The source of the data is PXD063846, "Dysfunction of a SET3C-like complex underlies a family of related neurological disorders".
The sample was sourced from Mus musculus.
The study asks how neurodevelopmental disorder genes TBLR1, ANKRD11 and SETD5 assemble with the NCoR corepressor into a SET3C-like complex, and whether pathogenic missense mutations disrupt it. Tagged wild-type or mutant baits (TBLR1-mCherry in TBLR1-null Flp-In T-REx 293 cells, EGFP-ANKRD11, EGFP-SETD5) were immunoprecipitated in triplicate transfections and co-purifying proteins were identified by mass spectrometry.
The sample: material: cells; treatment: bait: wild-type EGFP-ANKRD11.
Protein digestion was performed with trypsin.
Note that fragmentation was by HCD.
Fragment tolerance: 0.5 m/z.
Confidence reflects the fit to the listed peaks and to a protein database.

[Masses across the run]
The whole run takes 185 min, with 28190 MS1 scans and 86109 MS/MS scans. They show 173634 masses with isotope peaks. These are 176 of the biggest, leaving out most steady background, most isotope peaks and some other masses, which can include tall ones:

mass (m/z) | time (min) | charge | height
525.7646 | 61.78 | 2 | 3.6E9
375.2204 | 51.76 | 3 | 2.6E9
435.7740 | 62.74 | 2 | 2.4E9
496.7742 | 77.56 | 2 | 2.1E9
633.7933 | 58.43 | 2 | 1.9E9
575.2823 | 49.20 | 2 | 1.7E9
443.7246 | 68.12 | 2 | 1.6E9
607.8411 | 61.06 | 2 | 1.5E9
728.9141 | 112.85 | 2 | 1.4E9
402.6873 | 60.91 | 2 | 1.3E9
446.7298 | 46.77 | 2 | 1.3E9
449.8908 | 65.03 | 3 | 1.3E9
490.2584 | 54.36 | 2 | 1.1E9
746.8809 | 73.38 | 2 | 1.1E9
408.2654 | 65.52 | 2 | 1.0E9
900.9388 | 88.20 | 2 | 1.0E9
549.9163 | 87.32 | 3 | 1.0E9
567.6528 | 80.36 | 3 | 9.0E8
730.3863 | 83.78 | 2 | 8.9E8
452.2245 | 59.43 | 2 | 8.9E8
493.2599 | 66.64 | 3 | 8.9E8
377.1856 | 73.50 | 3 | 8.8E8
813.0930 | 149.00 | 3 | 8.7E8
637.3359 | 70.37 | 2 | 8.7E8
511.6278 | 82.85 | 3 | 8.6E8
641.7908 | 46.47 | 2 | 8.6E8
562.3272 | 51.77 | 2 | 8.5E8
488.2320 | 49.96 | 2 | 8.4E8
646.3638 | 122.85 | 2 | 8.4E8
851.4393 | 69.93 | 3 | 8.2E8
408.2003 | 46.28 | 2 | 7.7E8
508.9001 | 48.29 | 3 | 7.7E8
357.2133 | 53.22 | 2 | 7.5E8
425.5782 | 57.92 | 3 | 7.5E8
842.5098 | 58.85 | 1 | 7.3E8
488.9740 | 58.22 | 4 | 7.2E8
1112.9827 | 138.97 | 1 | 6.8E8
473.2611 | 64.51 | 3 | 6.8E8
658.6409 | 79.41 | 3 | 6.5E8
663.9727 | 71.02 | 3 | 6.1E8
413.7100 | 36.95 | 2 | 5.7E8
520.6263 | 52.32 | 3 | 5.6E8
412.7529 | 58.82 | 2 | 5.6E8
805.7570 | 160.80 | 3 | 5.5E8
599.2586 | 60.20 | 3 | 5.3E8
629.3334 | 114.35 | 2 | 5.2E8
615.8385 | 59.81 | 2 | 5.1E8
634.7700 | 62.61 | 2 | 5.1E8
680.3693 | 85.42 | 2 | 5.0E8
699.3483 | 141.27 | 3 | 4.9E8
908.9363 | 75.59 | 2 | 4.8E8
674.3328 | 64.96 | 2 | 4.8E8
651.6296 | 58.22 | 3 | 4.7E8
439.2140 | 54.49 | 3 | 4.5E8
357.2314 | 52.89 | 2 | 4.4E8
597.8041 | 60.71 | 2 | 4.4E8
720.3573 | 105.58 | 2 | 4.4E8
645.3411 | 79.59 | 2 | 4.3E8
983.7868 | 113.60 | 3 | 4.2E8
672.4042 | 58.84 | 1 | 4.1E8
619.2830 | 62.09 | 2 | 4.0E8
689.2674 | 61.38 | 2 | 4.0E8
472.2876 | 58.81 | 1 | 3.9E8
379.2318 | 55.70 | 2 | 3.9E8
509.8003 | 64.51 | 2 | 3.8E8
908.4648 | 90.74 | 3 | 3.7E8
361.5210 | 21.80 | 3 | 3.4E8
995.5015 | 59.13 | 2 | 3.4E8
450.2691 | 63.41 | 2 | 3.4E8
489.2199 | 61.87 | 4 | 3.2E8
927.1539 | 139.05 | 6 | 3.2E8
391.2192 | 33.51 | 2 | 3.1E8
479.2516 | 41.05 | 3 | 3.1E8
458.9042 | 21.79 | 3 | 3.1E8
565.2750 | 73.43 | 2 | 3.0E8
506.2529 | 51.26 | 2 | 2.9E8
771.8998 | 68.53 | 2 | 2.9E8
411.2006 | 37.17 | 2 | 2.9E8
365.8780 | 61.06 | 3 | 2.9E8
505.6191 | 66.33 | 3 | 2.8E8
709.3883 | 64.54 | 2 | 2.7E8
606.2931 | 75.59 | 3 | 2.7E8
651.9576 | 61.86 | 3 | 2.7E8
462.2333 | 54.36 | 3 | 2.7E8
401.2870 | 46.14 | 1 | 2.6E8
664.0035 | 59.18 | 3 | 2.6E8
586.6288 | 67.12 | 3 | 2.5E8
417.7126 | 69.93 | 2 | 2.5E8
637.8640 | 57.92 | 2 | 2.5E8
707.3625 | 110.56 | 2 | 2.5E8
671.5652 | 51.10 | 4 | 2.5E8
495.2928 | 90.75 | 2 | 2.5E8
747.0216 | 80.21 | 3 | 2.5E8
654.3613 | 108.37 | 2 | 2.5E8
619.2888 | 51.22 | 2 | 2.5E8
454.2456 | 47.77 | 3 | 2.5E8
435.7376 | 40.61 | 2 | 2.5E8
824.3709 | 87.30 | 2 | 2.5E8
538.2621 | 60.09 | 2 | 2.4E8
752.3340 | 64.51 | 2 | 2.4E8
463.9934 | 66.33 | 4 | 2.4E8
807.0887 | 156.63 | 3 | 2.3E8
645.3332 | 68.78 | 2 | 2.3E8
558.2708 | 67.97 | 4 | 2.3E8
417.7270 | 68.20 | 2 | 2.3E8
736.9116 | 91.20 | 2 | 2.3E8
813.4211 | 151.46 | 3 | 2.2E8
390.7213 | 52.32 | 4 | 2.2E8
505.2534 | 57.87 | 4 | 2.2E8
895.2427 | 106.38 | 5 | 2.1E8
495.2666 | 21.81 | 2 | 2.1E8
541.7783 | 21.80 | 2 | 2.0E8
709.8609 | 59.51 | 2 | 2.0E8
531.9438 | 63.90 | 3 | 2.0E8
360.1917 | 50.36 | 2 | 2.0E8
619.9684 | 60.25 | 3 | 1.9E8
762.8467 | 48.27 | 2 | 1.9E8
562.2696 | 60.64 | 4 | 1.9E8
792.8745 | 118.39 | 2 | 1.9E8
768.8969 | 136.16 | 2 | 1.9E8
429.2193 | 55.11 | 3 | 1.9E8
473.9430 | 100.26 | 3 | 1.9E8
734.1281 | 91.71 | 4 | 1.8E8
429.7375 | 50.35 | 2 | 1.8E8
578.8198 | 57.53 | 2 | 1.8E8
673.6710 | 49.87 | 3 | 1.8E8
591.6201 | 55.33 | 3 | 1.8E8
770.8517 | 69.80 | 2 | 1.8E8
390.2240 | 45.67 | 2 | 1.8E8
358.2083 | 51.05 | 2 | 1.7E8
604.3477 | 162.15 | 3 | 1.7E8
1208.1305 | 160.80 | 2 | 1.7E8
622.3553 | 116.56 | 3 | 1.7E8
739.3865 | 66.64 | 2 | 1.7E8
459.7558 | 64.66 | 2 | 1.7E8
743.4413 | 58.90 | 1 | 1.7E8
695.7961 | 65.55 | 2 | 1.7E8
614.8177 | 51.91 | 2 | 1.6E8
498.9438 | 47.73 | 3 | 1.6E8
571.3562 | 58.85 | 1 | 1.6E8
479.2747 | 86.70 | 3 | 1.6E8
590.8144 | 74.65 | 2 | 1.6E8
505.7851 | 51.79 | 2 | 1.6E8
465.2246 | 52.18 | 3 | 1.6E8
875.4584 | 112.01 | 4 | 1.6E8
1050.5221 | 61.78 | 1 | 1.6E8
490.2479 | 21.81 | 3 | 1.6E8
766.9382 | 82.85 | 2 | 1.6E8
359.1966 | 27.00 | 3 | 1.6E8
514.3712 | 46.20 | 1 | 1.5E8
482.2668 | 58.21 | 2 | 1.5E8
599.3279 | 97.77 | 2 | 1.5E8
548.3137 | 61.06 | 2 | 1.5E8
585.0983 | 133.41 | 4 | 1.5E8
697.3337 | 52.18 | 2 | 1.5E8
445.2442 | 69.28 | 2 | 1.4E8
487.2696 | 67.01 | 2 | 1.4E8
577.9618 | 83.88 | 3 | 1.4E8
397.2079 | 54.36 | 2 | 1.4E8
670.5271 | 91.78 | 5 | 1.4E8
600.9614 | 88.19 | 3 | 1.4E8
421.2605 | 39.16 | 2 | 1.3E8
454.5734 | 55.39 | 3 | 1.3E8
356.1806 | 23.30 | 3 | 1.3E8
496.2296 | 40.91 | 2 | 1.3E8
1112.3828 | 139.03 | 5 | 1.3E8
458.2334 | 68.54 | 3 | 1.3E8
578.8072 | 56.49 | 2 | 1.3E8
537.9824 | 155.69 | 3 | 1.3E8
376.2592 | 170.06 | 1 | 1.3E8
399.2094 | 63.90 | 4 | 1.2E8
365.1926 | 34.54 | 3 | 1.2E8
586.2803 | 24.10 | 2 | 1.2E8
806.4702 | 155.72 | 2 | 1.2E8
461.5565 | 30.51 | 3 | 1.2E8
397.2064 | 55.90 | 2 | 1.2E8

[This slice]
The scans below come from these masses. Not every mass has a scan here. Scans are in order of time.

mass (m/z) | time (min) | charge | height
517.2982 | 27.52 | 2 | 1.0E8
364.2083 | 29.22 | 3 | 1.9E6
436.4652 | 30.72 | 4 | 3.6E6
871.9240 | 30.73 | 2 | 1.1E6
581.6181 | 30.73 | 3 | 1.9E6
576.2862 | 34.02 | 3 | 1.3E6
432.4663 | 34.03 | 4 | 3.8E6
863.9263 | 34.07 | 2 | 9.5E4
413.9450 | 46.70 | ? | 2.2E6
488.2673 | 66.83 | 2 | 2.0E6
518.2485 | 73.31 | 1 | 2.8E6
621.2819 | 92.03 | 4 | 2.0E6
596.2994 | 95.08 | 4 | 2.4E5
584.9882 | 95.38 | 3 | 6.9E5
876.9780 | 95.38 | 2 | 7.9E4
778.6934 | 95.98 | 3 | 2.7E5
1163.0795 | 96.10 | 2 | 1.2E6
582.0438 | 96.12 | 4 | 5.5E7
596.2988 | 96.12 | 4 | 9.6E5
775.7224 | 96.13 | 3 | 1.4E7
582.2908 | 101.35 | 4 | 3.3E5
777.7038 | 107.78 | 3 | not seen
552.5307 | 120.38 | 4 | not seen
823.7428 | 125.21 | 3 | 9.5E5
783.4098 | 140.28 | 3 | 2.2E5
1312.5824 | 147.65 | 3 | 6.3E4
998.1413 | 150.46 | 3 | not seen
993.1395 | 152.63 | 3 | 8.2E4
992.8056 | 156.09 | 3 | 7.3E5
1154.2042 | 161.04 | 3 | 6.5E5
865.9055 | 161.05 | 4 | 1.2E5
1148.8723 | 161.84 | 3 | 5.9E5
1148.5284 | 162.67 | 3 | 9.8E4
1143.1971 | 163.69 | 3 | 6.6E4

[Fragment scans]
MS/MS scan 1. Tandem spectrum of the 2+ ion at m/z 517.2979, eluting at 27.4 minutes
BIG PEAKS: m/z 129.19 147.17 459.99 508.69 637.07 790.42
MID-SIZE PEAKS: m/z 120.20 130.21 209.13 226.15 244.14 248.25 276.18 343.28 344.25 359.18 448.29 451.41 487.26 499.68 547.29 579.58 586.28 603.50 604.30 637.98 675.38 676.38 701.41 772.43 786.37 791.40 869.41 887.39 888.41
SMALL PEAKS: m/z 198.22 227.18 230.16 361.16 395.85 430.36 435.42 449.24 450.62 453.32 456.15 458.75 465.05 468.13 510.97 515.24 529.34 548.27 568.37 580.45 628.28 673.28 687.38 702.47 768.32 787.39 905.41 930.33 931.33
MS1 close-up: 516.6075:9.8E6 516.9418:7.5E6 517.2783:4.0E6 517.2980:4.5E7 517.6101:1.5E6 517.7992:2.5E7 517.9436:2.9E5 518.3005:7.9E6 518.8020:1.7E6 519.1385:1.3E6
Peak labels: y1 +K = 147.17, y2 +T = 248.25, y3 +L = 361.16, y4 +S = 448.29, y5 +V = 547.29, y6 +K = 675.38, y7 +D = 790.42, y7++ = 395.85, y8++ +K = 459.99, b2 +DK = 244.14, b3 +D = 359.18, b4 +K = 487.26, b5 +V = 586.28, b6 +S = 673.28, b7 +L = 786.37, b8 +T = 887.39, y1-H2O = 129.19, y2-H2O = 230.16, y3-H2O = 343.28, y5-H2O = 529.34, y7-H2O = 772.43, b2-H2O = 226.15, b5-H2O = 568.37, b7-H2O = 768.32, b8-H2O = 869.41, parent-H2O++ = 508.69, y4 iso1 = 449.24, y5 iso1 = 548.27, y6 iso1 = 676.38, b7 iso1 = 787.39, y7 iso1 = 791.40, b8 iso1 = 888.41
Best match: DKDKVSLTK, 0.99

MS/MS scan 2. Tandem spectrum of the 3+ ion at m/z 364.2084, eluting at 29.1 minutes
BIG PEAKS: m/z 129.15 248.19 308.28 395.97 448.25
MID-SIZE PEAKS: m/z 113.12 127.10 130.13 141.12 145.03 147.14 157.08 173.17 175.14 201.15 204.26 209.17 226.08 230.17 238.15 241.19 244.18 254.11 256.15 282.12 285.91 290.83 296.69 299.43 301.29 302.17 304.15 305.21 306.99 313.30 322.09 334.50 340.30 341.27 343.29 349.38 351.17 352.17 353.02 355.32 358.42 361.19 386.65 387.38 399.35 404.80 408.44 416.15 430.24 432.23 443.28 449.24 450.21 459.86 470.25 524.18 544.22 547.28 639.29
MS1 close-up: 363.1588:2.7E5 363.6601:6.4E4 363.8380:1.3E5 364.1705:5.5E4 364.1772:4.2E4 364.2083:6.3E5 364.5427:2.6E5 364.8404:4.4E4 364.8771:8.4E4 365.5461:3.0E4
Against scan 1, this peptide measures about 57.02 Da heavier. Shared peaks include that scan's y1, y2, y3, y4, y5, y7++ and y8++. Shifted by that mass: scan 1's b3 to 416.15, b4 to 544.22.
Peak labels: y1 +K = 147.14, y2 +T = 248.19, y3 +L = 361.19, y4 +S = 448.25, y5 +V = 547.28, y6+++ +K = 226.08, y7++ +D = 395.97, y8++ +K = 459.86, b1 +(+57.02)-D = 173.17, b3 +KD = 416.15, b4 +K = 544.22, b7+++ +VSL = 282.12, y1-H2O = 129.15, y2-H2O = 230.17, a1 = 145.03, parent-H2O+++ = 358.42, y4 iso1 = 449.24
Best match: (+57.02)-DKDKVSLTK, 0.75; else DK(+57.02)DKVSLTK, 0.05
The peaks do not settle the modification site.

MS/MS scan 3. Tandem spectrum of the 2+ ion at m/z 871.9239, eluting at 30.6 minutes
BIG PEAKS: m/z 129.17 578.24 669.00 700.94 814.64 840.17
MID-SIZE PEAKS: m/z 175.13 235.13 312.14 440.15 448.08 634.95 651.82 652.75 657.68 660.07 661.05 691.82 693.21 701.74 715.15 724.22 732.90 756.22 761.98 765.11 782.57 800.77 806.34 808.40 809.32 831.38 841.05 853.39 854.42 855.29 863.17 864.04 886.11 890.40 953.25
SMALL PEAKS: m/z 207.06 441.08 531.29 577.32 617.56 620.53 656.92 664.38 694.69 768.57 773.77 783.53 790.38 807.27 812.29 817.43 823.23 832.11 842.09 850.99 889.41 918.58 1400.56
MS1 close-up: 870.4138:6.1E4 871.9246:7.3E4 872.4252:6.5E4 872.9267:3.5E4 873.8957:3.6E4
Peak labels: y1 +R = 175.13, y2 +H = 312.14, y4 +HE = 578.24, y5 +D = 693.21, y6 +I = 806.34, y11 = 1400.56, y11++ = 700.94, y12++ +K = 765.11, y13++ +V = 814.64, b4 = 440.15, b5 +H = 577.32, b7 +NV = 790.38, y11-H2O++ = 691.82, parent-H2O++ = 863.17
Best match: DVKPHNVM(+15.99)IDHEHR, 0.99

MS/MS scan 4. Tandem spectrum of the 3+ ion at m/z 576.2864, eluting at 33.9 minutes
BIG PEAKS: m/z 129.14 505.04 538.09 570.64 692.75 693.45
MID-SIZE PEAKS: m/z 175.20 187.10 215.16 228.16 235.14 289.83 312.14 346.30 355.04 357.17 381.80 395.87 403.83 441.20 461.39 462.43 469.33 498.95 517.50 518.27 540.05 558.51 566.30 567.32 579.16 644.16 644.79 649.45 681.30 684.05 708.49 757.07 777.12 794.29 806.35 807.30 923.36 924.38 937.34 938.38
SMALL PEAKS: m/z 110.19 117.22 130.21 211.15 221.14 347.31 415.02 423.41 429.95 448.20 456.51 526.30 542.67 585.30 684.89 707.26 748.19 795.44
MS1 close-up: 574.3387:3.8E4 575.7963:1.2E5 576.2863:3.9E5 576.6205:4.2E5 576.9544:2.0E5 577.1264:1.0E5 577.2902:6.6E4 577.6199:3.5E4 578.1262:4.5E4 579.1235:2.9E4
Compared with scan 3, the neutral mass is about 16.00 Da lighter. Shared peaks include scan 3's y1, y2, y5 and y6. Moved by the same mass, divided by the ion's charge: that scan's y11++ to 692.75, y12++ to 757.07.
Peak labels: y1 +R = 175.20, y2 +H = 312.14, y3 +E = 441.20, y5 +DH = 693.45, y6 +I = 806.35, y6++ = 403.83, y7 +M = 937.34, y7++ = 469.33, y10++ +HNV = 644.79, y11++ +P = 692.75, y11+++ = 462.43, y12++ +K = 757.07, y12+++ = 505.04, y13+++ +V = 538.09, b2 +DV = 215.16, b7++ = 395.87, b8++ +M = 461.39, b12++ = 708.49, b13++ +H = 777.12, y11-H2O++ = 684.05, b10-H2O++ = 566.30, a2 = 187.10, b6++ or y8+++ = 346.30, parent-H2O+++ = 570.64, imm H = 110.19, y7 iso1 = 938.38
Best match: DVKPHNVMIDHEHR, 0.99

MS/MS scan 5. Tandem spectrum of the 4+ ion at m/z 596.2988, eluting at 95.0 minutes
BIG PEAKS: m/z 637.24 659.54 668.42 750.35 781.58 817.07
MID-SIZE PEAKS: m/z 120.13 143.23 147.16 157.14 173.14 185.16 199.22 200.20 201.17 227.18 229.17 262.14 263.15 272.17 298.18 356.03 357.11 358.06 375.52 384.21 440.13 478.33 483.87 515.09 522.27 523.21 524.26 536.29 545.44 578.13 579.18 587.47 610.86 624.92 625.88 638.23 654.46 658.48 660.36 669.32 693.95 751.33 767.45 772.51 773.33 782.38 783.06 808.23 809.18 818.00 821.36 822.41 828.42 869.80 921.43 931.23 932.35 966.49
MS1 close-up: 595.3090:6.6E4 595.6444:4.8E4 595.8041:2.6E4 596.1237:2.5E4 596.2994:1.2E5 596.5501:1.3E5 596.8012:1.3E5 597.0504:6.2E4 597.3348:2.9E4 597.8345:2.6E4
Peak labels: y1 +K = 147.16, y2 +D = 262.14, y4 +FL = 522.27, y5 +D = 637.24, y6 +L = 750.35, y7 +A = 821.36, y9++ +PE = 524.26, b3 +FVH = 384.21, b10++ = 624.92, b11++ +S = 668.42, b13++ +PE = 781.58, b14++ +A = 817.07, y8-H2O = 932.35, b2-H2O = 229.17, b11-H2O++ = 659.54, b13-H2O++ = 772.51, imm F = 120.13, y4 iso1 = 523.21, y5 iso1 = 638.23, y6 iso1 = 751.33, y7 iso1 = 822.41
Best match: FVHSENQH(+57.02)LVSPEALDFLDK, 0.40; else FVH(+57.02)SENQHLVSPEALDFLDK, 0.10; else FVHSE(+57.02)NQHLVSPEALDFLDK, 0.10; else (+57.02)-FVHSENQHLVSPEALDFLDK, 0.10
The peaks do not settle the modification site.

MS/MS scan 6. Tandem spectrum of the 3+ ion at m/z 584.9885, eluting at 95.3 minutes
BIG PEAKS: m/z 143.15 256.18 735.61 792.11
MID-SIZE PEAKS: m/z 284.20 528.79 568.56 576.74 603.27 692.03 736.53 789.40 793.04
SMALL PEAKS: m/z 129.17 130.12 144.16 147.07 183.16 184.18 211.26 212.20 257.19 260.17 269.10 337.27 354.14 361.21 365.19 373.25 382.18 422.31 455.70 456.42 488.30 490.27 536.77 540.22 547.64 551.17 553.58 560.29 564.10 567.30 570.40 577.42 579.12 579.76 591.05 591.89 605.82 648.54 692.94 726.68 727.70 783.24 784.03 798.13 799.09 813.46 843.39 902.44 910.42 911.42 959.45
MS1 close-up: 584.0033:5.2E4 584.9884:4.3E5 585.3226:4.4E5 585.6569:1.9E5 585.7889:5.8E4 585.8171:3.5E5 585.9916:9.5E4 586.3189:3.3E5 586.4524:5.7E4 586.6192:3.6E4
Peak labels: y1 +K = 147.07, y2 +I = 260.17, y3 +L = 373.25, y4 +D = 488.30, y5 +D = 603.27, y7 +PI = 813.46, y8 +P = 910.42, y10++ +RN = 591.05, y11++ +D = 648.54, y12++ +S = 692.03, y13++ +S = 735.61, y14++ +L = 792.11, b2 +(+57.02)-LL = 284.20, b7 = 843.39, y1-H2O = 129.17, a1 = 143.15, a2 = 256.18, parent-H2O+++ = 579.12, y8 iso1 = 911.42
Best match: (+57.02)-LLSSDRNPPIDDLIK, 0.90

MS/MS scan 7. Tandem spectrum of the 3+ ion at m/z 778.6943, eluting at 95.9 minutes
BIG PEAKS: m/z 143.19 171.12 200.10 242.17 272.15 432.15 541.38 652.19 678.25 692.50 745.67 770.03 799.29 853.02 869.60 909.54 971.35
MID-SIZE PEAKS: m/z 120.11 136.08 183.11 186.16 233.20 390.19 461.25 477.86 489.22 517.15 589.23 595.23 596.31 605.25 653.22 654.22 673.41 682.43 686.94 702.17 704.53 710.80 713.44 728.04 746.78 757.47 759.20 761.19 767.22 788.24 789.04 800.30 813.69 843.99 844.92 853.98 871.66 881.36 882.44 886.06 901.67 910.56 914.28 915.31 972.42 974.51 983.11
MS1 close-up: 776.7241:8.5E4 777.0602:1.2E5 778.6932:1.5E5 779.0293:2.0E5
Peak labels: y2 +PR = 272.15, y3 +C(+57.02) = 432.15, y4 +Y = 595.23, y5 +G = 652.19, y6 +F = 799.29, y7 +D = 914.28, y8 +G = 971.35, y12++ = 788.24, y13++ +E = 853.02, y14++ +L = 909.54, y15++ +M(+15.99) = 983.11, b2 +GI = 171.12, b3 +A = 242.17, b5 +QM(+15.99) = 517.15, b11++ = 682.43, b12++ +G = 710.80, b11-H2O++ = 673.41, a2 = 143.19, a5 = 489.22, imm F = 120.11, imm Y = 136.08, y5 iso1 = 653.22, y6 iso1 = 800.30, y7 iso1 = 915.31, y8 iso1 = 972.42
Best match: GIAQM(+15.99)LEK(+57.02)YQQGDFGYC(+57.02)PR, 0.70

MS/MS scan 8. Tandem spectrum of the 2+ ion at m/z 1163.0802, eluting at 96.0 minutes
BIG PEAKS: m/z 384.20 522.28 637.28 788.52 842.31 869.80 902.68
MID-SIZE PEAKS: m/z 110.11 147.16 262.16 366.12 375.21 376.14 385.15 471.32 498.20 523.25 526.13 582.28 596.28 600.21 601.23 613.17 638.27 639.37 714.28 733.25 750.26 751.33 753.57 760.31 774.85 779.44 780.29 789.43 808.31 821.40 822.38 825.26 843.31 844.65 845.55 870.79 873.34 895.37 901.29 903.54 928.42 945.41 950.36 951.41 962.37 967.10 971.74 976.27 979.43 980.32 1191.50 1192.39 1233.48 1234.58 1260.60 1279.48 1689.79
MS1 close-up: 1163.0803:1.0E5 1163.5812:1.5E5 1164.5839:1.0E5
Peak labels: y1 +K = 147.16, y2 +D = 262.16, y3 +L = 375.21, y4 +F = 522.28, y5 +D = 637.28, y6 +L = 750.26, y7 +A = 821.40, y8 +E = 950.36, y11 +VSP = 1233.48, y16++ = 928.42, y17++ +S = 971.74, b3 +FVH = 384.20, b4 +S = 471.32, b5 +E = 600.21, b6 +N = 714.28, b7 +Q = 842.31, b8 +H = 979.43, b10 +LV = 1191.50, b10++ = 596.28, b14++ = 788.52, b16++ +LD = 902.68, b3-H2O = 366.12, b5-H2O = 582.28, b7-NH3 = 825.26, b8-NH3 = 962.37, b11-H2O = 1260.60, a8 = 951.41, imm H = 110.11, b3 iso1 = 385.15, y4 iso1 = 523.25, b5 iso1 = 601.23, y5 iso1 = 638.27, y6 iso1 = 751.33, y7 iso1 = 822.38, b7 iso1 = 843.31, b8 iso1 = 980.32, b10 iso1 = 1192.39
Best match: FVHSENQHLVSPEALDFLDK, 0.99

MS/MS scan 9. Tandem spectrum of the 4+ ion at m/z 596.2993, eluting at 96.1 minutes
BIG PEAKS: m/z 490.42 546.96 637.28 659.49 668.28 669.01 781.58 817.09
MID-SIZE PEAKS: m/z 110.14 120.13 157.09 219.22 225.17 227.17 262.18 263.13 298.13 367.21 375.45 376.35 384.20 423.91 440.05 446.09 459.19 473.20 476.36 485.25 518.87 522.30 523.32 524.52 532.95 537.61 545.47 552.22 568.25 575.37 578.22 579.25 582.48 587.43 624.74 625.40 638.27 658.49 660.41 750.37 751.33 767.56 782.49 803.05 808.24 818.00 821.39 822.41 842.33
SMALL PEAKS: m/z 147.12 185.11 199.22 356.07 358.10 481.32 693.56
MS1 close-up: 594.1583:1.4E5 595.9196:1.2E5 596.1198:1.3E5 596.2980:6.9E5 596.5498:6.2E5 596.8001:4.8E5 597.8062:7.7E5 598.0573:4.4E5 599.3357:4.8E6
Relative to scan 8, this peptide measures about 57.02 Da heavier. The peaks in common include scan 8's b3, b7, y1, y2, y4, y5, y6 and y7. Moved by the same mass, divided by the ion's charge: that scan's b10++ to 624.74, b14++ to 817.09.
Peak labels: y1 +K = 147.12, y2 +D = 262.18, y4 +FL = 522.30, y5 +D = 637.28, y6 +L = 750.37, y7 +A = 821.39, y10++ +SPE = 568.25, b3 +FVH = 384.20, b7 = 842.33, b8++ +H(+57.02) = 518.87, b9++ +L = 575.37, b10++ +V = 624.74, b11++ +S = 668.28, b13++ +PE = 781.58, b14++ +A = 817.09, b11-H2O++ = 659.49, a2 = 219.22, imm H = 110.14, imm F = 120.13, y4 iso1 = 523.32, y5 iso1 = 638.27, y6 iso1 = 751.33, y7 iso1 = 822.41
Best match: FVHSENQH(+57.02)LVSPEALDFLDK, 0.65

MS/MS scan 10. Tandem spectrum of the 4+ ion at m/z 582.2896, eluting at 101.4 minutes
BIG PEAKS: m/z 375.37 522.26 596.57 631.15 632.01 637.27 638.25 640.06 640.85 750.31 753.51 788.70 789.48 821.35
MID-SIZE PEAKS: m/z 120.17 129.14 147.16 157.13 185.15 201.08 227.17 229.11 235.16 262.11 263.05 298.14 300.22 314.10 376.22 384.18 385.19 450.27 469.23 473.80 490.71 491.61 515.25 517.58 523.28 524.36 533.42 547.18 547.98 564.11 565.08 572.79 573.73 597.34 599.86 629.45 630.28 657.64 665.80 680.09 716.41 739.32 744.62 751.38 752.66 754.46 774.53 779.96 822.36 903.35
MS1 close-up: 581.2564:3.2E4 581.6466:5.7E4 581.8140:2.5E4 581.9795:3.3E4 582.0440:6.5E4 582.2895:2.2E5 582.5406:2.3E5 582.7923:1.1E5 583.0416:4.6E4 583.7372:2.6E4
Against scan 8, the neutral mass is about 0.98 Da heavier. Shared peaks include that scan's b14++, y1, y2, y3, y4, y5, y6 and y7.
Peak labels: y1 +K = 147.16, y2 +D = 262.11, y3 +L = 375.37, y4 +F = 522.26, y5 +D = 637.27, y6 +L = 750.31, y7 +A = 821.35, b3 +FVH = 384.18, b8++ = 490.71, b9++ +L = 547.18, b11++ +VS = 640.06, b13++ +PE = 753.51, b14++ +A = 788.70, b15+++ +L = 564.11, b16++ +D = 903.35, y1-H2O = 129.14, b2-H2O = 229.11, b14-H2O++ = 779.96, y4 iso1 = 523.28, y5 iso1 = 638.25, y6 iso1 = 751.38, y7 iso1 = 822.36
Best match: FVHSEN(+0.98)QHLVSPEALDFLDK, 0.60; else FVHSENQ(+0.98)HLVSPEALDFLDK, 0.35
The peaks do not settle the modification site.

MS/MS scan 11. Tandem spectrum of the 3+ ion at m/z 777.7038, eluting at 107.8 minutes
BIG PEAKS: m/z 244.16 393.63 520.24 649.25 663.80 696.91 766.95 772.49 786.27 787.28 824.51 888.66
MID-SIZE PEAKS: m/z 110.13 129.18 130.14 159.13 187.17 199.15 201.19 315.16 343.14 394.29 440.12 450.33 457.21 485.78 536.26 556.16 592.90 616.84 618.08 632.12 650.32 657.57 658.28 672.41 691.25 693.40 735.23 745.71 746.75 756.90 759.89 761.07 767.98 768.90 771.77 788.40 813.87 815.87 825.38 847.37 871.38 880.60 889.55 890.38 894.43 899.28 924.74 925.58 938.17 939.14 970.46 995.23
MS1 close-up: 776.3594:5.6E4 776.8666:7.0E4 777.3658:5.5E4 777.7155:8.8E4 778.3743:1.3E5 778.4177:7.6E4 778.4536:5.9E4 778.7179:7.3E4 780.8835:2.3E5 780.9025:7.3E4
Peak labels: y4 = 520.24, y5 +E = 649.25, y6 +H = 786.27, y6++ = 393.63, y7 +L = 899.28, y7++ = 450.33, y8 +A = 970.46, y8++ = 485.78, y9++ +T = 536.26, y12++ +AGW = 693.40, y13++ +F = 766.95, y14++ +D = 824.51, y15++ +K = 888.66, y16++ +V = 938.17, y17++ +N = 995.23, y17+++ = 663.80, y18+++ +V = 696.91, b2 +GA = 129.18, b3 +D = 244.16, b4 +V = 343.14, b5 +N = 457.21, b6 +V = 556.16, b5-NH3 = 440.12, b13-H2O++ = 672.41, a4 = 315.16, parent-H2O+++ = 771.77, imm H = 110.13, imm W = 159.13, y5 iso1 = 650.32, y6 iso1 = 787.28
Best match: GADVNVKDFAGWTALHEAC(+57.02)NR, 0.99

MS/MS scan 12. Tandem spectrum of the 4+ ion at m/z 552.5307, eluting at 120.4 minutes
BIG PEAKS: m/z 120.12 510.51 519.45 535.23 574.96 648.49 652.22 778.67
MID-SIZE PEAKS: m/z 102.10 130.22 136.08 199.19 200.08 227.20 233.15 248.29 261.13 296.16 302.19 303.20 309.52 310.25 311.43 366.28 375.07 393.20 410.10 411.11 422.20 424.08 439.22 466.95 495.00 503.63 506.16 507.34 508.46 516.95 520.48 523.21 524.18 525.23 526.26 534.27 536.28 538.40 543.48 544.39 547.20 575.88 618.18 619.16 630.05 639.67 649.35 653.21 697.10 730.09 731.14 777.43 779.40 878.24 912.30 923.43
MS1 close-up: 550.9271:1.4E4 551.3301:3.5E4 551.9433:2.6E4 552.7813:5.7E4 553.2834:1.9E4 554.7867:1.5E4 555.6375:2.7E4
Peak labels: y7++ = 466.95, y8++ +S = 510.51, y9++ +E = 574.96, y10++ +F = 648.49, y11++ +Y = 730.09, y12++ +P = 778.67, y12+++ = 519.45, b2 +TH(+57.02) = 296.16, b3 +N = 410.10, b4 +L = 523.21, b5 +E = 652.22, b6++ +P = 375.07, b7 +Y = 912.30, b4-NH3 = 506.16, y6++ or b3-NH3 = 393.20, imm F = 120.12, imm Y = 136.08, b5 iso1 = 653.21
Best match: TH(+57.02)NLEPYFESFINNLRR, 0.50; else (+57.02)-THNLEPYFESFINNLRR, 0.25
The peaks do not settle the modification site.

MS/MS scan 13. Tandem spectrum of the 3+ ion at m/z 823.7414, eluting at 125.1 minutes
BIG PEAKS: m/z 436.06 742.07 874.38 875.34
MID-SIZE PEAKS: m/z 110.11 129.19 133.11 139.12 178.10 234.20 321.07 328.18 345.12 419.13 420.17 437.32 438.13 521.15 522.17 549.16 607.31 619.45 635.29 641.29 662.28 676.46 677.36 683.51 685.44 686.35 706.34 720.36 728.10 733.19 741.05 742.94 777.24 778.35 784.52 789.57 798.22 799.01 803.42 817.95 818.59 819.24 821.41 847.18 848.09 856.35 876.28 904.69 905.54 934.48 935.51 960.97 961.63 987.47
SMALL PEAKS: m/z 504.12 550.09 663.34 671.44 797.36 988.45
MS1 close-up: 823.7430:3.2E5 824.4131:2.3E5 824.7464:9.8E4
Peak labels: y2 +SK = 234.20, y4 +GE = 420.17, y6 +NT = 635.29, y7 +A = 706.34, y9 +PA = 874.38, y10 +I = 987.47, y12++ +HL = 619.45, y13++ +K = 683.51, y14++ +D = 741.05, y15++ +L = 797.36, y17++ +DV = 904.69, y18++ +L = 960.97, b2 +C(+57.02)C(+57.02) = 321.07, b3 +D = 436.06, b4 +I = 549.16, b5 +L = 662.28, b11++ = 685.44, b12++ +L = 742.07, b13++ +I = 798.22, y3-H2O = 345.12, y9-H2O = 856.35, b11-H2O++ = 676.46, y5 or a4 = 521.15, b6 or y8 = 777.24, y16++ or b14++ = 847.18, parent-H2O+++ = 817.95, imm H = 110.11, b4 iso1 = 550.09, y9 iso1 = 875.34, y10 iso1 = 988.45
Best match: C(+57.02)C(+57.02)DILDVLDKHLIPAANTGESK, 0.99

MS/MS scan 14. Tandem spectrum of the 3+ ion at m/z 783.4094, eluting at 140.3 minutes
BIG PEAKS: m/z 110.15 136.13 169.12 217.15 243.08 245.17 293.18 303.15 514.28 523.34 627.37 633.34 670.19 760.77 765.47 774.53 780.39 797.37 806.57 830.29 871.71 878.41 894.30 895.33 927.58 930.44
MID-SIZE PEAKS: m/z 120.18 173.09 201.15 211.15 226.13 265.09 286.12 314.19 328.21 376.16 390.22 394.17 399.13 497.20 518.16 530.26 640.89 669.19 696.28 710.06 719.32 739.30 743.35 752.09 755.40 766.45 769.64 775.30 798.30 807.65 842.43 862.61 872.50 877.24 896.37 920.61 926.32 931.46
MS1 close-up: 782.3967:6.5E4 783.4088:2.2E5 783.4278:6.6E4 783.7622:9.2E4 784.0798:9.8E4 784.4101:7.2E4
Peak labels: y2 +QR = 303.15, y4 +NT = 518.16, y5 +D = 633.34, y6 +M(+15.99) = 780.39, y7 +N = 894.30, b2 +LM = 245.17, b5 +TAL = 530.26, b7 +VN = 743.35, b8 +V = 842.43, b10++ +AL = 514.28, b12++ +NL = 627.37, b3-H2O = 328.21, a2 = 217.15, y7 iso1 = 895.33
Best match: LMTALVNVALNLSINM(+15.99)DNTQR picked at isotope +1, 0.90

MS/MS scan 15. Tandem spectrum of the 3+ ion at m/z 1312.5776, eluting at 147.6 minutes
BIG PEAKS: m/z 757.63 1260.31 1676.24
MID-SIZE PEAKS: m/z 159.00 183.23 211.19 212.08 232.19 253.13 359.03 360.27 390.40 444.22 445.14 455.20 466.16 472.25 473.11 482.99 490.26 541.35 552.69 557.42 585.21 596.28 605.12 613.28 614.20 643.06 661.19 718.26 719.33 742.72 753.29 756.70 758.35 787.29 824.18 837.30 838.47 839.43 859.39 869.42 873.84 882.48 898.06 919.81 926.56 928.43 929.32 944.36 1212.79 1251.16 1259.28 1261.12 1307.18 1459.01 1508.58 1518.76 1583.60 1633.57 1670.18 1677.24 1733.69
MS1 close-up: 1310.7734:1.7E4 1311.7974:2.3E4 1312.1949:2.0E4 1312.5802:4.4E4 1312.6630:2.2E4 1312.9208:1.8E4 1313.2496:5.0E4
Peak labels: y2 +GR = 232.19, y4 +EE = 490.26, y5 +D = 605.12, y6 +L = 718.26, y19++ = 1212.79, y24++ = 1518.76, y25++ +E = 1583.60, y27++ +SV = 1676.24, b2 +LP = 211.19, b4 +NF = 472.25, b5 +L = 585.21, b4-NH3 = 455.20, b8-H2O = 882.48, a2 = 183.23, b4 iso1 = 473.11
Best match: LPNFLSVEPRPFDPQ(+0.98)YYEDEFEDEEMLDEEGR, 0.40

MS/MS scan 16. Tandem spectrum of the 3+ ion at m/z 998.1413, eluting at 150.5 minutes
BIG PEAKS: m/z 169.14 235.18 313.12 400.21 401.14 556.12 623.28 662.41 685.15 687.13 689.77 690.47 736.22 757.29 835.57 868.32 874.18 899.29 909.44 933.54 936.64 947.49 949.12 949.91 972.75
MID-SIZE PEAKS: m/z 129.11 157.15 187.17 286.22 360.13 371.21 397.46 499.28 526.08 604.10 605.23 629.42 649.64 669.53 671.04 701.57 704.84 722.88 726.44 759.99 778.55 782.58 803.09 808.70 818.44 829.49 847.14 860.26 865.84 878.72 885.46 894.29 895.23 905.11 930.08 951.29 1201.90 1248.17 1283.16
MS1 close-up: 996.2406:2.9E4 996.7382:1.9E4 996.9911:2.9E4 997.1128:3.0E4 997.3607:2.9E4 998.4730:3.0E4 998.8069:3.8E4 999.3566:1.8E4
Peak labels: y2 +M(+15.99)F = 313.12, y3 +S = 400.21, y4 +V = 499.28, y5 +G = 556.12, b2 +ER = 286.22, b5 +TEL = 629.42, b6 +K = 757.29, b11++ = 689.77, b15++ = 874.18, b16++ +M(+15.99) = 947.49, b24+++ = 894.29
Best match: ERTELKPDFFDPASIM(+15.99)DESVLGVSM(+15.99)F, 0.90

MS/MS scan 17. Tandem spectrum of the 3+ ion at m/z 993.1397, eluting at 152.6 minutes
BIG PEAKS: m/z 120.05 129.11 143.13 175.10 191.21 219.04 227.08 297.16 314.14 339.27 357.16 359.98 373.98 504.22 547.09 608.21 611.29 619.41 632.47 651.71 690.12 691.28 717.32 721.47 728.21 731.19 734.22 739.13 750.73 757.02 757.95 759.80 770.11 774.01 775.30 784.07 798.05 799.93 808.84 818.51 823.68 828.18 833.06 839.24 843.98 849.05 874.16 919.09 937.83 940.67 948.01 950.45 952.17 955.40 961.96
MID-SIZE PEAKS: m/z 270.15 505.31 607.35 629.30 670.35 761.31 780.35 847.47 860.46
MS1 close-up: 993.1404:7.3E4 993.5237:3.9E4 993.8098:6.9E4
Peak labels: y2 +MF = 297.16, y8 = 839.24, b5 = 629.30, b13++ = 774.01, b15++ +SI = 874.16, b17+++ +M(+15.99)D = 670.35, imm F = 120.05
Best match: ERTELKPDFFDPASIM(+15.99)DESVLGVSMF picked at isotope +1, 0.75

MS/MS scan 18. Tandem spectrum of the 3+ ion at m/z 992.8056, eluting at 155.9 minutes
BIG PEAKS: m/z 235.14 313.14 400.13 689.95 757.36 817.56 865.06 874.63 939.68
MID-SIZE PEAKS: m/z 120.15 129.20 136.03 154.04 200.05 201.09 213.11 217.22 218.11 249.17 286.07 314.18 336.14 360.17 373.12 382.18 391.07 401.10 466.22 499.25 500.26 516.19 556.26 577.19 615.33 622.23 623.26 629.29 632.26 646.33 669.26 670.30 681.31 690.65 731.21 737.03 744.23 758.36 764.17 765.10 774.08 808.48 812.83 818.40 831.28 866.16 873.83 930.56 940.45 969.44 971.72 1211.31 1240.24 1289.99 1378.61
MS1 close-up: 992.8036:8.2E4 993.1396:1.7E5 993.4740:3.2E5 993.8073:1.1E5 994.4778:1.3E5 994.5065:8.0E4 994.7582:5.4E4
Relative to scan 16, the neutral mass is about 16.01 Da lighter. The peaks in common include scan 16's b5, b6, b11++, b15++, y2, y3, y4 and y5. Moved by the same mass, divided by the ion's charge: that scan's b16++ to 939.68.
Peak labels: y2 +M(+15.99)F = 313.14, y3 +S = 400.13, y4 +V = 499.25, y5 +G = 556.26, y6 +L = 669.26, b2 +ER = 286.07, b4 +TE = 516.19, b5 +L = 629.29, b6 +K = 757.36, b8 +PD = 969.44, b10++ +FF = 632.26, b11 +D = 1378.61, b11++ = 689.95, b13++ +PA = 774.08, b14++ +S = 817.56, b15++ +I = 873.83, b16++ +M = 939.68, b21++ = 1211.31, b14-H2O++ = 808.48, b15-H2O++ = 865.06, b16-H2O++ = 930.56, imm F = 120.15, y3 iso1 = 401.10, b6 iso1 = 758.36
Best match: ERTELKPDFFDPASIMDESVLGVSM(+15.99)F, 0.99

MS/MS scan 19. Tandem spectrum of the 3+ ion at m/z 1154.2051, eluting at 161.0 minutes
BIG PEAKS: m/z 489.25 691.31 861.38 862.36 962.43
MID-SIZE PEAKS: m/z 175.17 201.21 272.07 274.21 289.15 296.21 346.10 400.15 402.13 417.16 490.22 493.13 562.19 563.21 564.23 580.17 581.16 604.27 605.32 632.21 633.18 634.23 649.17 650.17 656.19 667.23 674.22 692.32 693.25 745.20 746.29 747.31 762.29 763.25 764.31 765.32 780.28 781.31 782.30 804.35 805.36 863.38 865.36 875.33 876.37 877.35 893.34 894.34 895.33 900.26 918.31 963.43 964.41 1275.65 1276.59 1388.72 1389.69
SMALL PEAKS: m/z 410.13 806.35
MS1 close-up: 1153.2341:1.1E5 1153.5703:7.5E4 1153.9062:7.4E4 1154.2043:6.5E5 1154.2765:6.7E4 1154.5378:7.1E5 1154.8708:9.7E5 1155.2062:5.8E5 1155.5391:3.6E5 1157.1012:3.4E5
Peak labels: y1 +R = 175.17, y2 +V = 274.21, y3 +Q = 402.13, y4 +S = 489.25, y5 +D = 604.27, y6 +S = 691.31, y6++ = 346.10, y7 +L = 804.35, y8 +G = 861.38, y9 +T = 962.43, y12 +SLL = 1275.65, y13 +I = 1388.72, b2 +QC(+57.02) = 289.15, b3 +Q = 417.16, b4 +Y = 580.17, b5 +S = 667.23, b6 +I = 780.28, b7 +I = 893.34, y6-NH3 = 674.22, b2-NH3 = 272.07, b3-NH3 = 400.15, b4-H2O = 562.19, b4-NH3 = 563.21, b5-H2O = 649.17, b5-NH3 = 650.17, b6-H2O = 762.29, b7-H2O = 875.33, b7-NH3 = 876.37, a7 = 865.36, y4 iso1 = 490.22, b4-NH3 iso1 = 564.23, b4 iso1 = 581.16, y5 iso1 = 605.32, y6 iso1 = 692.32, b6 iso1 = 781.31, y7 iso1 = 805.36, y8 iso1 = 862.36, b7-NH3 iso1 = 877.35, b7 iso1 = 894.34, y9 iso1 = 963.43, y12 iso1 = 1276.59
Best match: QC(+57.02)QYSIIYDEYM(+15.99)M(+15.99)DTVISLLTGLSDSQVR, 0.99

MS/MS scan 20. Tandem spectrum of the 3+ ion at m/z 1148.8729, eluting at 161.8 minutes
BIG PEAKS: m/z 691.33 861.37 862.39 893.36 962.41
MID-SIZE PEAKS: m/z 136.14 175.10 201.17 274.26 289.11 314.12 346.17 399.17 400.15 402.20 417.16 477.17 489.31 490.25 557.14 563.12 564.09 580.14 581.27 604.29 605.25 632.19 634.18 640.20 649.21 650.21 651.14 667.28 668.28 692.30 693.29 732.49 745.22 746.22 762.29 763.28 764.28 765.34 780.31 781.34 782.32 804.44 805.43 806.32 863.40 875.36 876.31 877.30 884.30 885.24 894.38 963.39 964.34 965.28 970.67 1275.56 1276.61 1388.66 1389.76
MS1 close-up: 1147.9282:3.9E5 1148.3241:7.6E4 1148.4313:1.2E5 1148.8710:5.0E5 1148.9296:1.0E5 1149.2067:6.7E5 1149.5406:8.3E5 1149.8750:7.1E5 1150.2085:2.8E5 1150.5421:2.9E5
Relative to scan 19, this peptide measures about 16.00 Da lighter. Shared peaks include scan 19's y5, y6, y6++, y7, y8, y9, y12 and y13.
Peak labels: y1 +R = 175.10, y2 +V = 274.26, y3 +Q = 402.20, y4 +S = 489.31, y5 +D = 604.29, y6 +S = 691.33, y6++ = 346.17, y7 +L = 804.44, y8 +G = 861.37, y9 +T = 962.41, y12 +SLL = 1275.56, y13 +I = 1388.66, b2 +QC(+57.02) = 289.11, b3 +Q = 417.16, b4 +Y = 580.14, b5 +S = 667.28, b6 +I = 780.31, b7 +I = 893.36, b3-H2O = 399.17, b3-NH3 = 400.15, b4-NH3 = 563.12, b5-H2O = 649.21, b5-NH3 = 650.21, b6-H2O = 762.29, b7-H2O = 875.36, b7-NH3 = 876.31, imm Y = 136.14, y4 iso1 = 490.25, b4-NH3 iso1 = 564.09, b4 iso1 = 581.27, y5 iso1 = 605.25, y6 iso1 = 692.30, b6 iso1 = 781.34, y7 iso1 = 805.43, y8 iso1 = 862.39, b7-NH3 iso1 = 877.30, b7 iso1 = 894.38, y9 iso1 = 963.39
Best match: QC(+57.02)QYSIIYDEYM(+15.99)MDTVISLLTGLSDSQVR, 0.55; else QC(+57.02)QYSIIYDEYMM(+15.99)DTVISLLTGLSDSQVR, 0.45
The peaks do not settle the modification site.

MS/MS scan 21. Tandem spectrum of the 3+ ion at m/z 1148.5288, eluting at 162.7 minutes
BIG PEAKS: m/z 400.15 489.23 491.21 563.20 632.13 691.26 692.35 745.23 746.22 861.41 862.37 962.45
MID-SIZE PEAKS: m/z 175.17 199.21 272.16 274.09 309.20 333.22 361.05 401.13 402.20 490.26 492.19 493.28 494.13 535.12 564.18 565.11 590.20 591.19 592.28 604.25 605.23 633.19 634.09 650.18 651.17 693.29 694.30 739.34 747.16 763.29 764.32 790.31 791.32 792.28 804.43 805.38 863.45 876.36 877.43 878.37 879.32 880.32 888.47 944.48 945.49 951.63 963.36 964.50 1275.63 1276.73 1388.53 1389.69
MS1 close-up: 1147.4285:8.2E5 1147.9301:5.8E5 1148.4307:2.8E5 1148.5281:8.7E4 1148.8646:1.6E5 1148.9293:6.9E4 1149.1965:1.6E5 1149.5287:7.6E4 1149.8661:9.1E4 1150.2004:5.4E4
Compared with scan 19, the neutral mass is about 17.03 Da lighter. The peaks in common include that scan's y3, y4, y5, y6, y7, y8, y9 and y12. Moved by the same mass: that scan's b2 to 272.16, b3 to 400.15, b4 to 563.20, b5 to 650.18, b6 to 763.29.
Peak labels: y1 +R = 175.17, y2 +V = 274.09, y3 +Q = 402.20, y4 +S = 489.23, y5 +D = 604.25, y6 +S = 691.26, y7 +L = 804.43, y8 +G = 861.41, y9 +T = 962.45, y12 +SLL = 1275.63, b2 +(-17.03)-QC(+57.02) = 272.16, b3 +Q = 400.15, b4 +Y = 563.20, b5 +S = 650.18, b6 +I = 763.29, b7 +I = 876.36, y9-H2O = 944.48, y9-NH3 = 945.49, b5-H2O = 632.13, b6-H2O = 745.23, a4 = 535.12, b3 iso1 = 401.13, y4 iso1 = 490.26, b4 iso1 = 564.18, y5 iso1 = 605.23, b5 iso1 = 651.17, b6-H2O iso1 = 746.22, b6 iso1 = 764.32, y7 iso1 = 805.38, y8 iso1 = 862.37, y9 iso1 = 963.36, y12 iso1 = 1276.73
Best match: (-17.03)-QC(+57.02)QYSIIYDEYM(+15.99)M(+15.99)DTVISLLTGLSDSQVR, 0.99

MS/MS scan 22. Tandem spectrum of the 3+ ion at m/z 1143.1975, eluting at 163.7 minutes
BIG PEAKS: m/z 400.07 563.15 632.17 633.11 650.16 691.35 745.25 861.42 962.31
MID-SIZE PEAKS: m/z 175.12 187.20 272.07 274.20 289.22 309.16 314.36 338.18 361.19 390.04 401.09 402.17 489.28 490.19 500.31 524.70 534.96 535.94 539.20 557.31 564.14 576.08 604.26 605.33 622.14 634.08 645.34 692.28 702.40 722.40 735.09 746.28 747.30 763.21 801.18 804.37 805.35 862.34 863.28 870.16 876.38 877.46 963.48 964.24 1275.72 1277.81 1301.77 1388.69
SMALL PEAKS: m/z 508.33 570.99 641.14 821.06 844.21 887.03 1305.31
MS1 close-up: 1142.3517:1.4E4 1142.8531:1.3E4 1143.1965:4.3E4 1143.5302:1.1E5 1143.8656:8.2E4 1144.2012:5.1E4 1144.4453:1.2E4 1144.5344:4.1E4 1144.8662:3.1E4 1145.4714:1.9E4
Against scan 21, this peptide measures about 15.99 Da lighter. Shared peaks include that scan's y3, y4, y5, y6, y7, y8, y9 and y12.
Peak labels: y1 +R = 175.12, y2 +V = 274.20, y3 +Q = 402.17, y4 +S = 489.28, y5 +D = 604.26, y6 +S = 691.35, y7 +L = 804.37, y8 +G = 861.42, y9 +T = 962.31, y12 +SLL = 1275.72, y13 +I = 1388.69, b2 +(-17.03)-QC(+57.02) = 272.07, b3 +Q = 400.07, b4 +Y = 563.15, b5 +S = 650.16, b6 +I = 763.21, b7 +I = 876.38, b5-H2O = 632.17, b6-H2O = 745.25, a5 = 622.14, b3 iso1 = 401.09, y4 iso1 = 490.19, b4 iso1 = 564.14, y5 iso1 = 605.33, b5-H2O iso1 = 633.11, y6 iso1 = 692.28, y7 iso1 = 805.35, y8 iso1 = 862.34, y9 iso1 = 963.48
Best match: (-17.03)-QC(+57.02)QYSIIYDEYM(+15.99)MDTVISLLTGLSDSQVR, 0.55; else (-17.03)-QC(+57.02)QYSIIYDEYMM(+15.99)DTVISLLTGLSDSQVR, 0.45
The peaks do not settle the modification site.

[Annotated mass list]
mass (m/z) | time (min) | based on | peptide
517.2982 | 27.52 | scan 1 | DKDKVSLTK
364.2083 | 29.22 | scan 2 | (+57.02)-DKDKVSLTK (site uncertain)
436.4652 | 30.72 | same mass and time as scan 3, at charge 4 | DVKPHNVM(+15.99)IDHEHR
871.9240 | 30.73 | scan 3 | DVKPHNVM(+15.99)IDHEHR
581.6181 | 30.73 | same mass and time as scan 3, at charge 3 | DVKPHNVM(+15.99)IDHEHR
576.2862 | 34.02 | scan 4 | DVKPHNVMIDHEHR
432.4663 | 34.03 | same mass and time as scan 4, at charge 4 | DVKPHNVMIDHEHR
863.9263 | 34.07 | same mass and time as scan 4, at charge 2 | DVKPHNVMIDHEHR
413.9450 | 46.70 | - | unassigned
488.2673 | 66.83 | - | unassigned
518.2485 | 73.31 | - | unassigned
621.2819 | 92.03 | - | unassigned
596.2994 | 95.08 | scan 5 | FVHSENQH(+57.02)LVSPEALDFLDK (only a guess)
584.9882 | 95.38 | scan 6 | (+57.02)-LLSSDRNPPIDDLIK
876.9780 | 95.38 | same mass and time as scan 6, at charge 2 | (+57.02)-LLSSDRNPPIDDLIK
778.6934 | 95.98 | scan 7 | GIAQM(+15.99)LEK(+57.02)YQQGDFGYC(+57.02)PR (uncertain)
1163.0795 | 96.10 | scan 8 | FVHSENQHLVSPEALDFLDK
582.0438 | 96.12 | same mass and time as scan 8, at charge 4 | FVHSENQHLVSPEALDFLDK
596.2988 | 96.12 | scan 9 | FVHSENQH(+57.02)LVSPEALDFLDK (uncertain)
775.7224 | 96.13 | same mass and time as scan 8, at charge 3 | FVHSENQHLVSPEALDFLDK
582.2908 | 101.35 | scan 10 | FVHSEN(+0.98)QHLVSPEALDFLDK (site uncertain)
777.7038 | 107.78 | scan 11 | GADVNVKDFAGWTALHEAC(+57.02)NR
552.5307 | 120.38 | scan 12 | TH(+57.02)NLEPYFESFINNLRR (only a guess)
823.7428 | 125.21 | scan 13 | C(+57.02)C(+57.02)DILDVLDKHLIPAANTGESK
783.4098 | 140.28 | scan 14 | LMTALVNVALNLSINM(+15.99)DNTQR picked at isotope +1
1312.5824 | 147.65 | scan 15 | LPNFLSVEPRPFDPQ(+0.98)YYEDEFEDEEMLDEEGR (only a guess)
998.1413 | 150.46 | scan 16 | ERTELKPDFFDPASIM(+15.99)DESVLGVSM(+15.99)F
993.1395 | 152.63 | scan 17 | ERTELKPDFFDPASIM(+15.99)DESVLGVSMF picked at isotope +1 (uncertain)
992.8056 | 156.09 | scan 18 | ERTELKPDFFDPASIMDESVLGVSM(+15.99)F
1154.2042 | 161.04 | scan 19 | QC(+57.02)QYSIIYDEYM(+15.99)M(+15.99)DTVISLLTGLSDSQVR
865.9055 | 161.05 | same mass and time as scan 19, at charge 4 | QC(+57.02)QYSIIYDEYM(+15.99)M(+15.99)DTVISLLTGLSDSQVR
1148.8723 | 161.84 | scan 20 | QC(+57.02)QYSIIYDEYM(+15.99)MDTVISLLTGLSDSQVR (site uncertain)
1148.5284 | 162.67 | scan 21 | (-17.03)-QC(+57.02)QYSIIYDEYM(+15.99)M(+15.99)DTVISLLTGLSDSQVR
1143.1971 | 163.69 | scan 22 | (-17.03)-QC(+57.02)QYSIIYDEYM(+15.99)MDTVISLLTGLSDSQVR (site uncertain)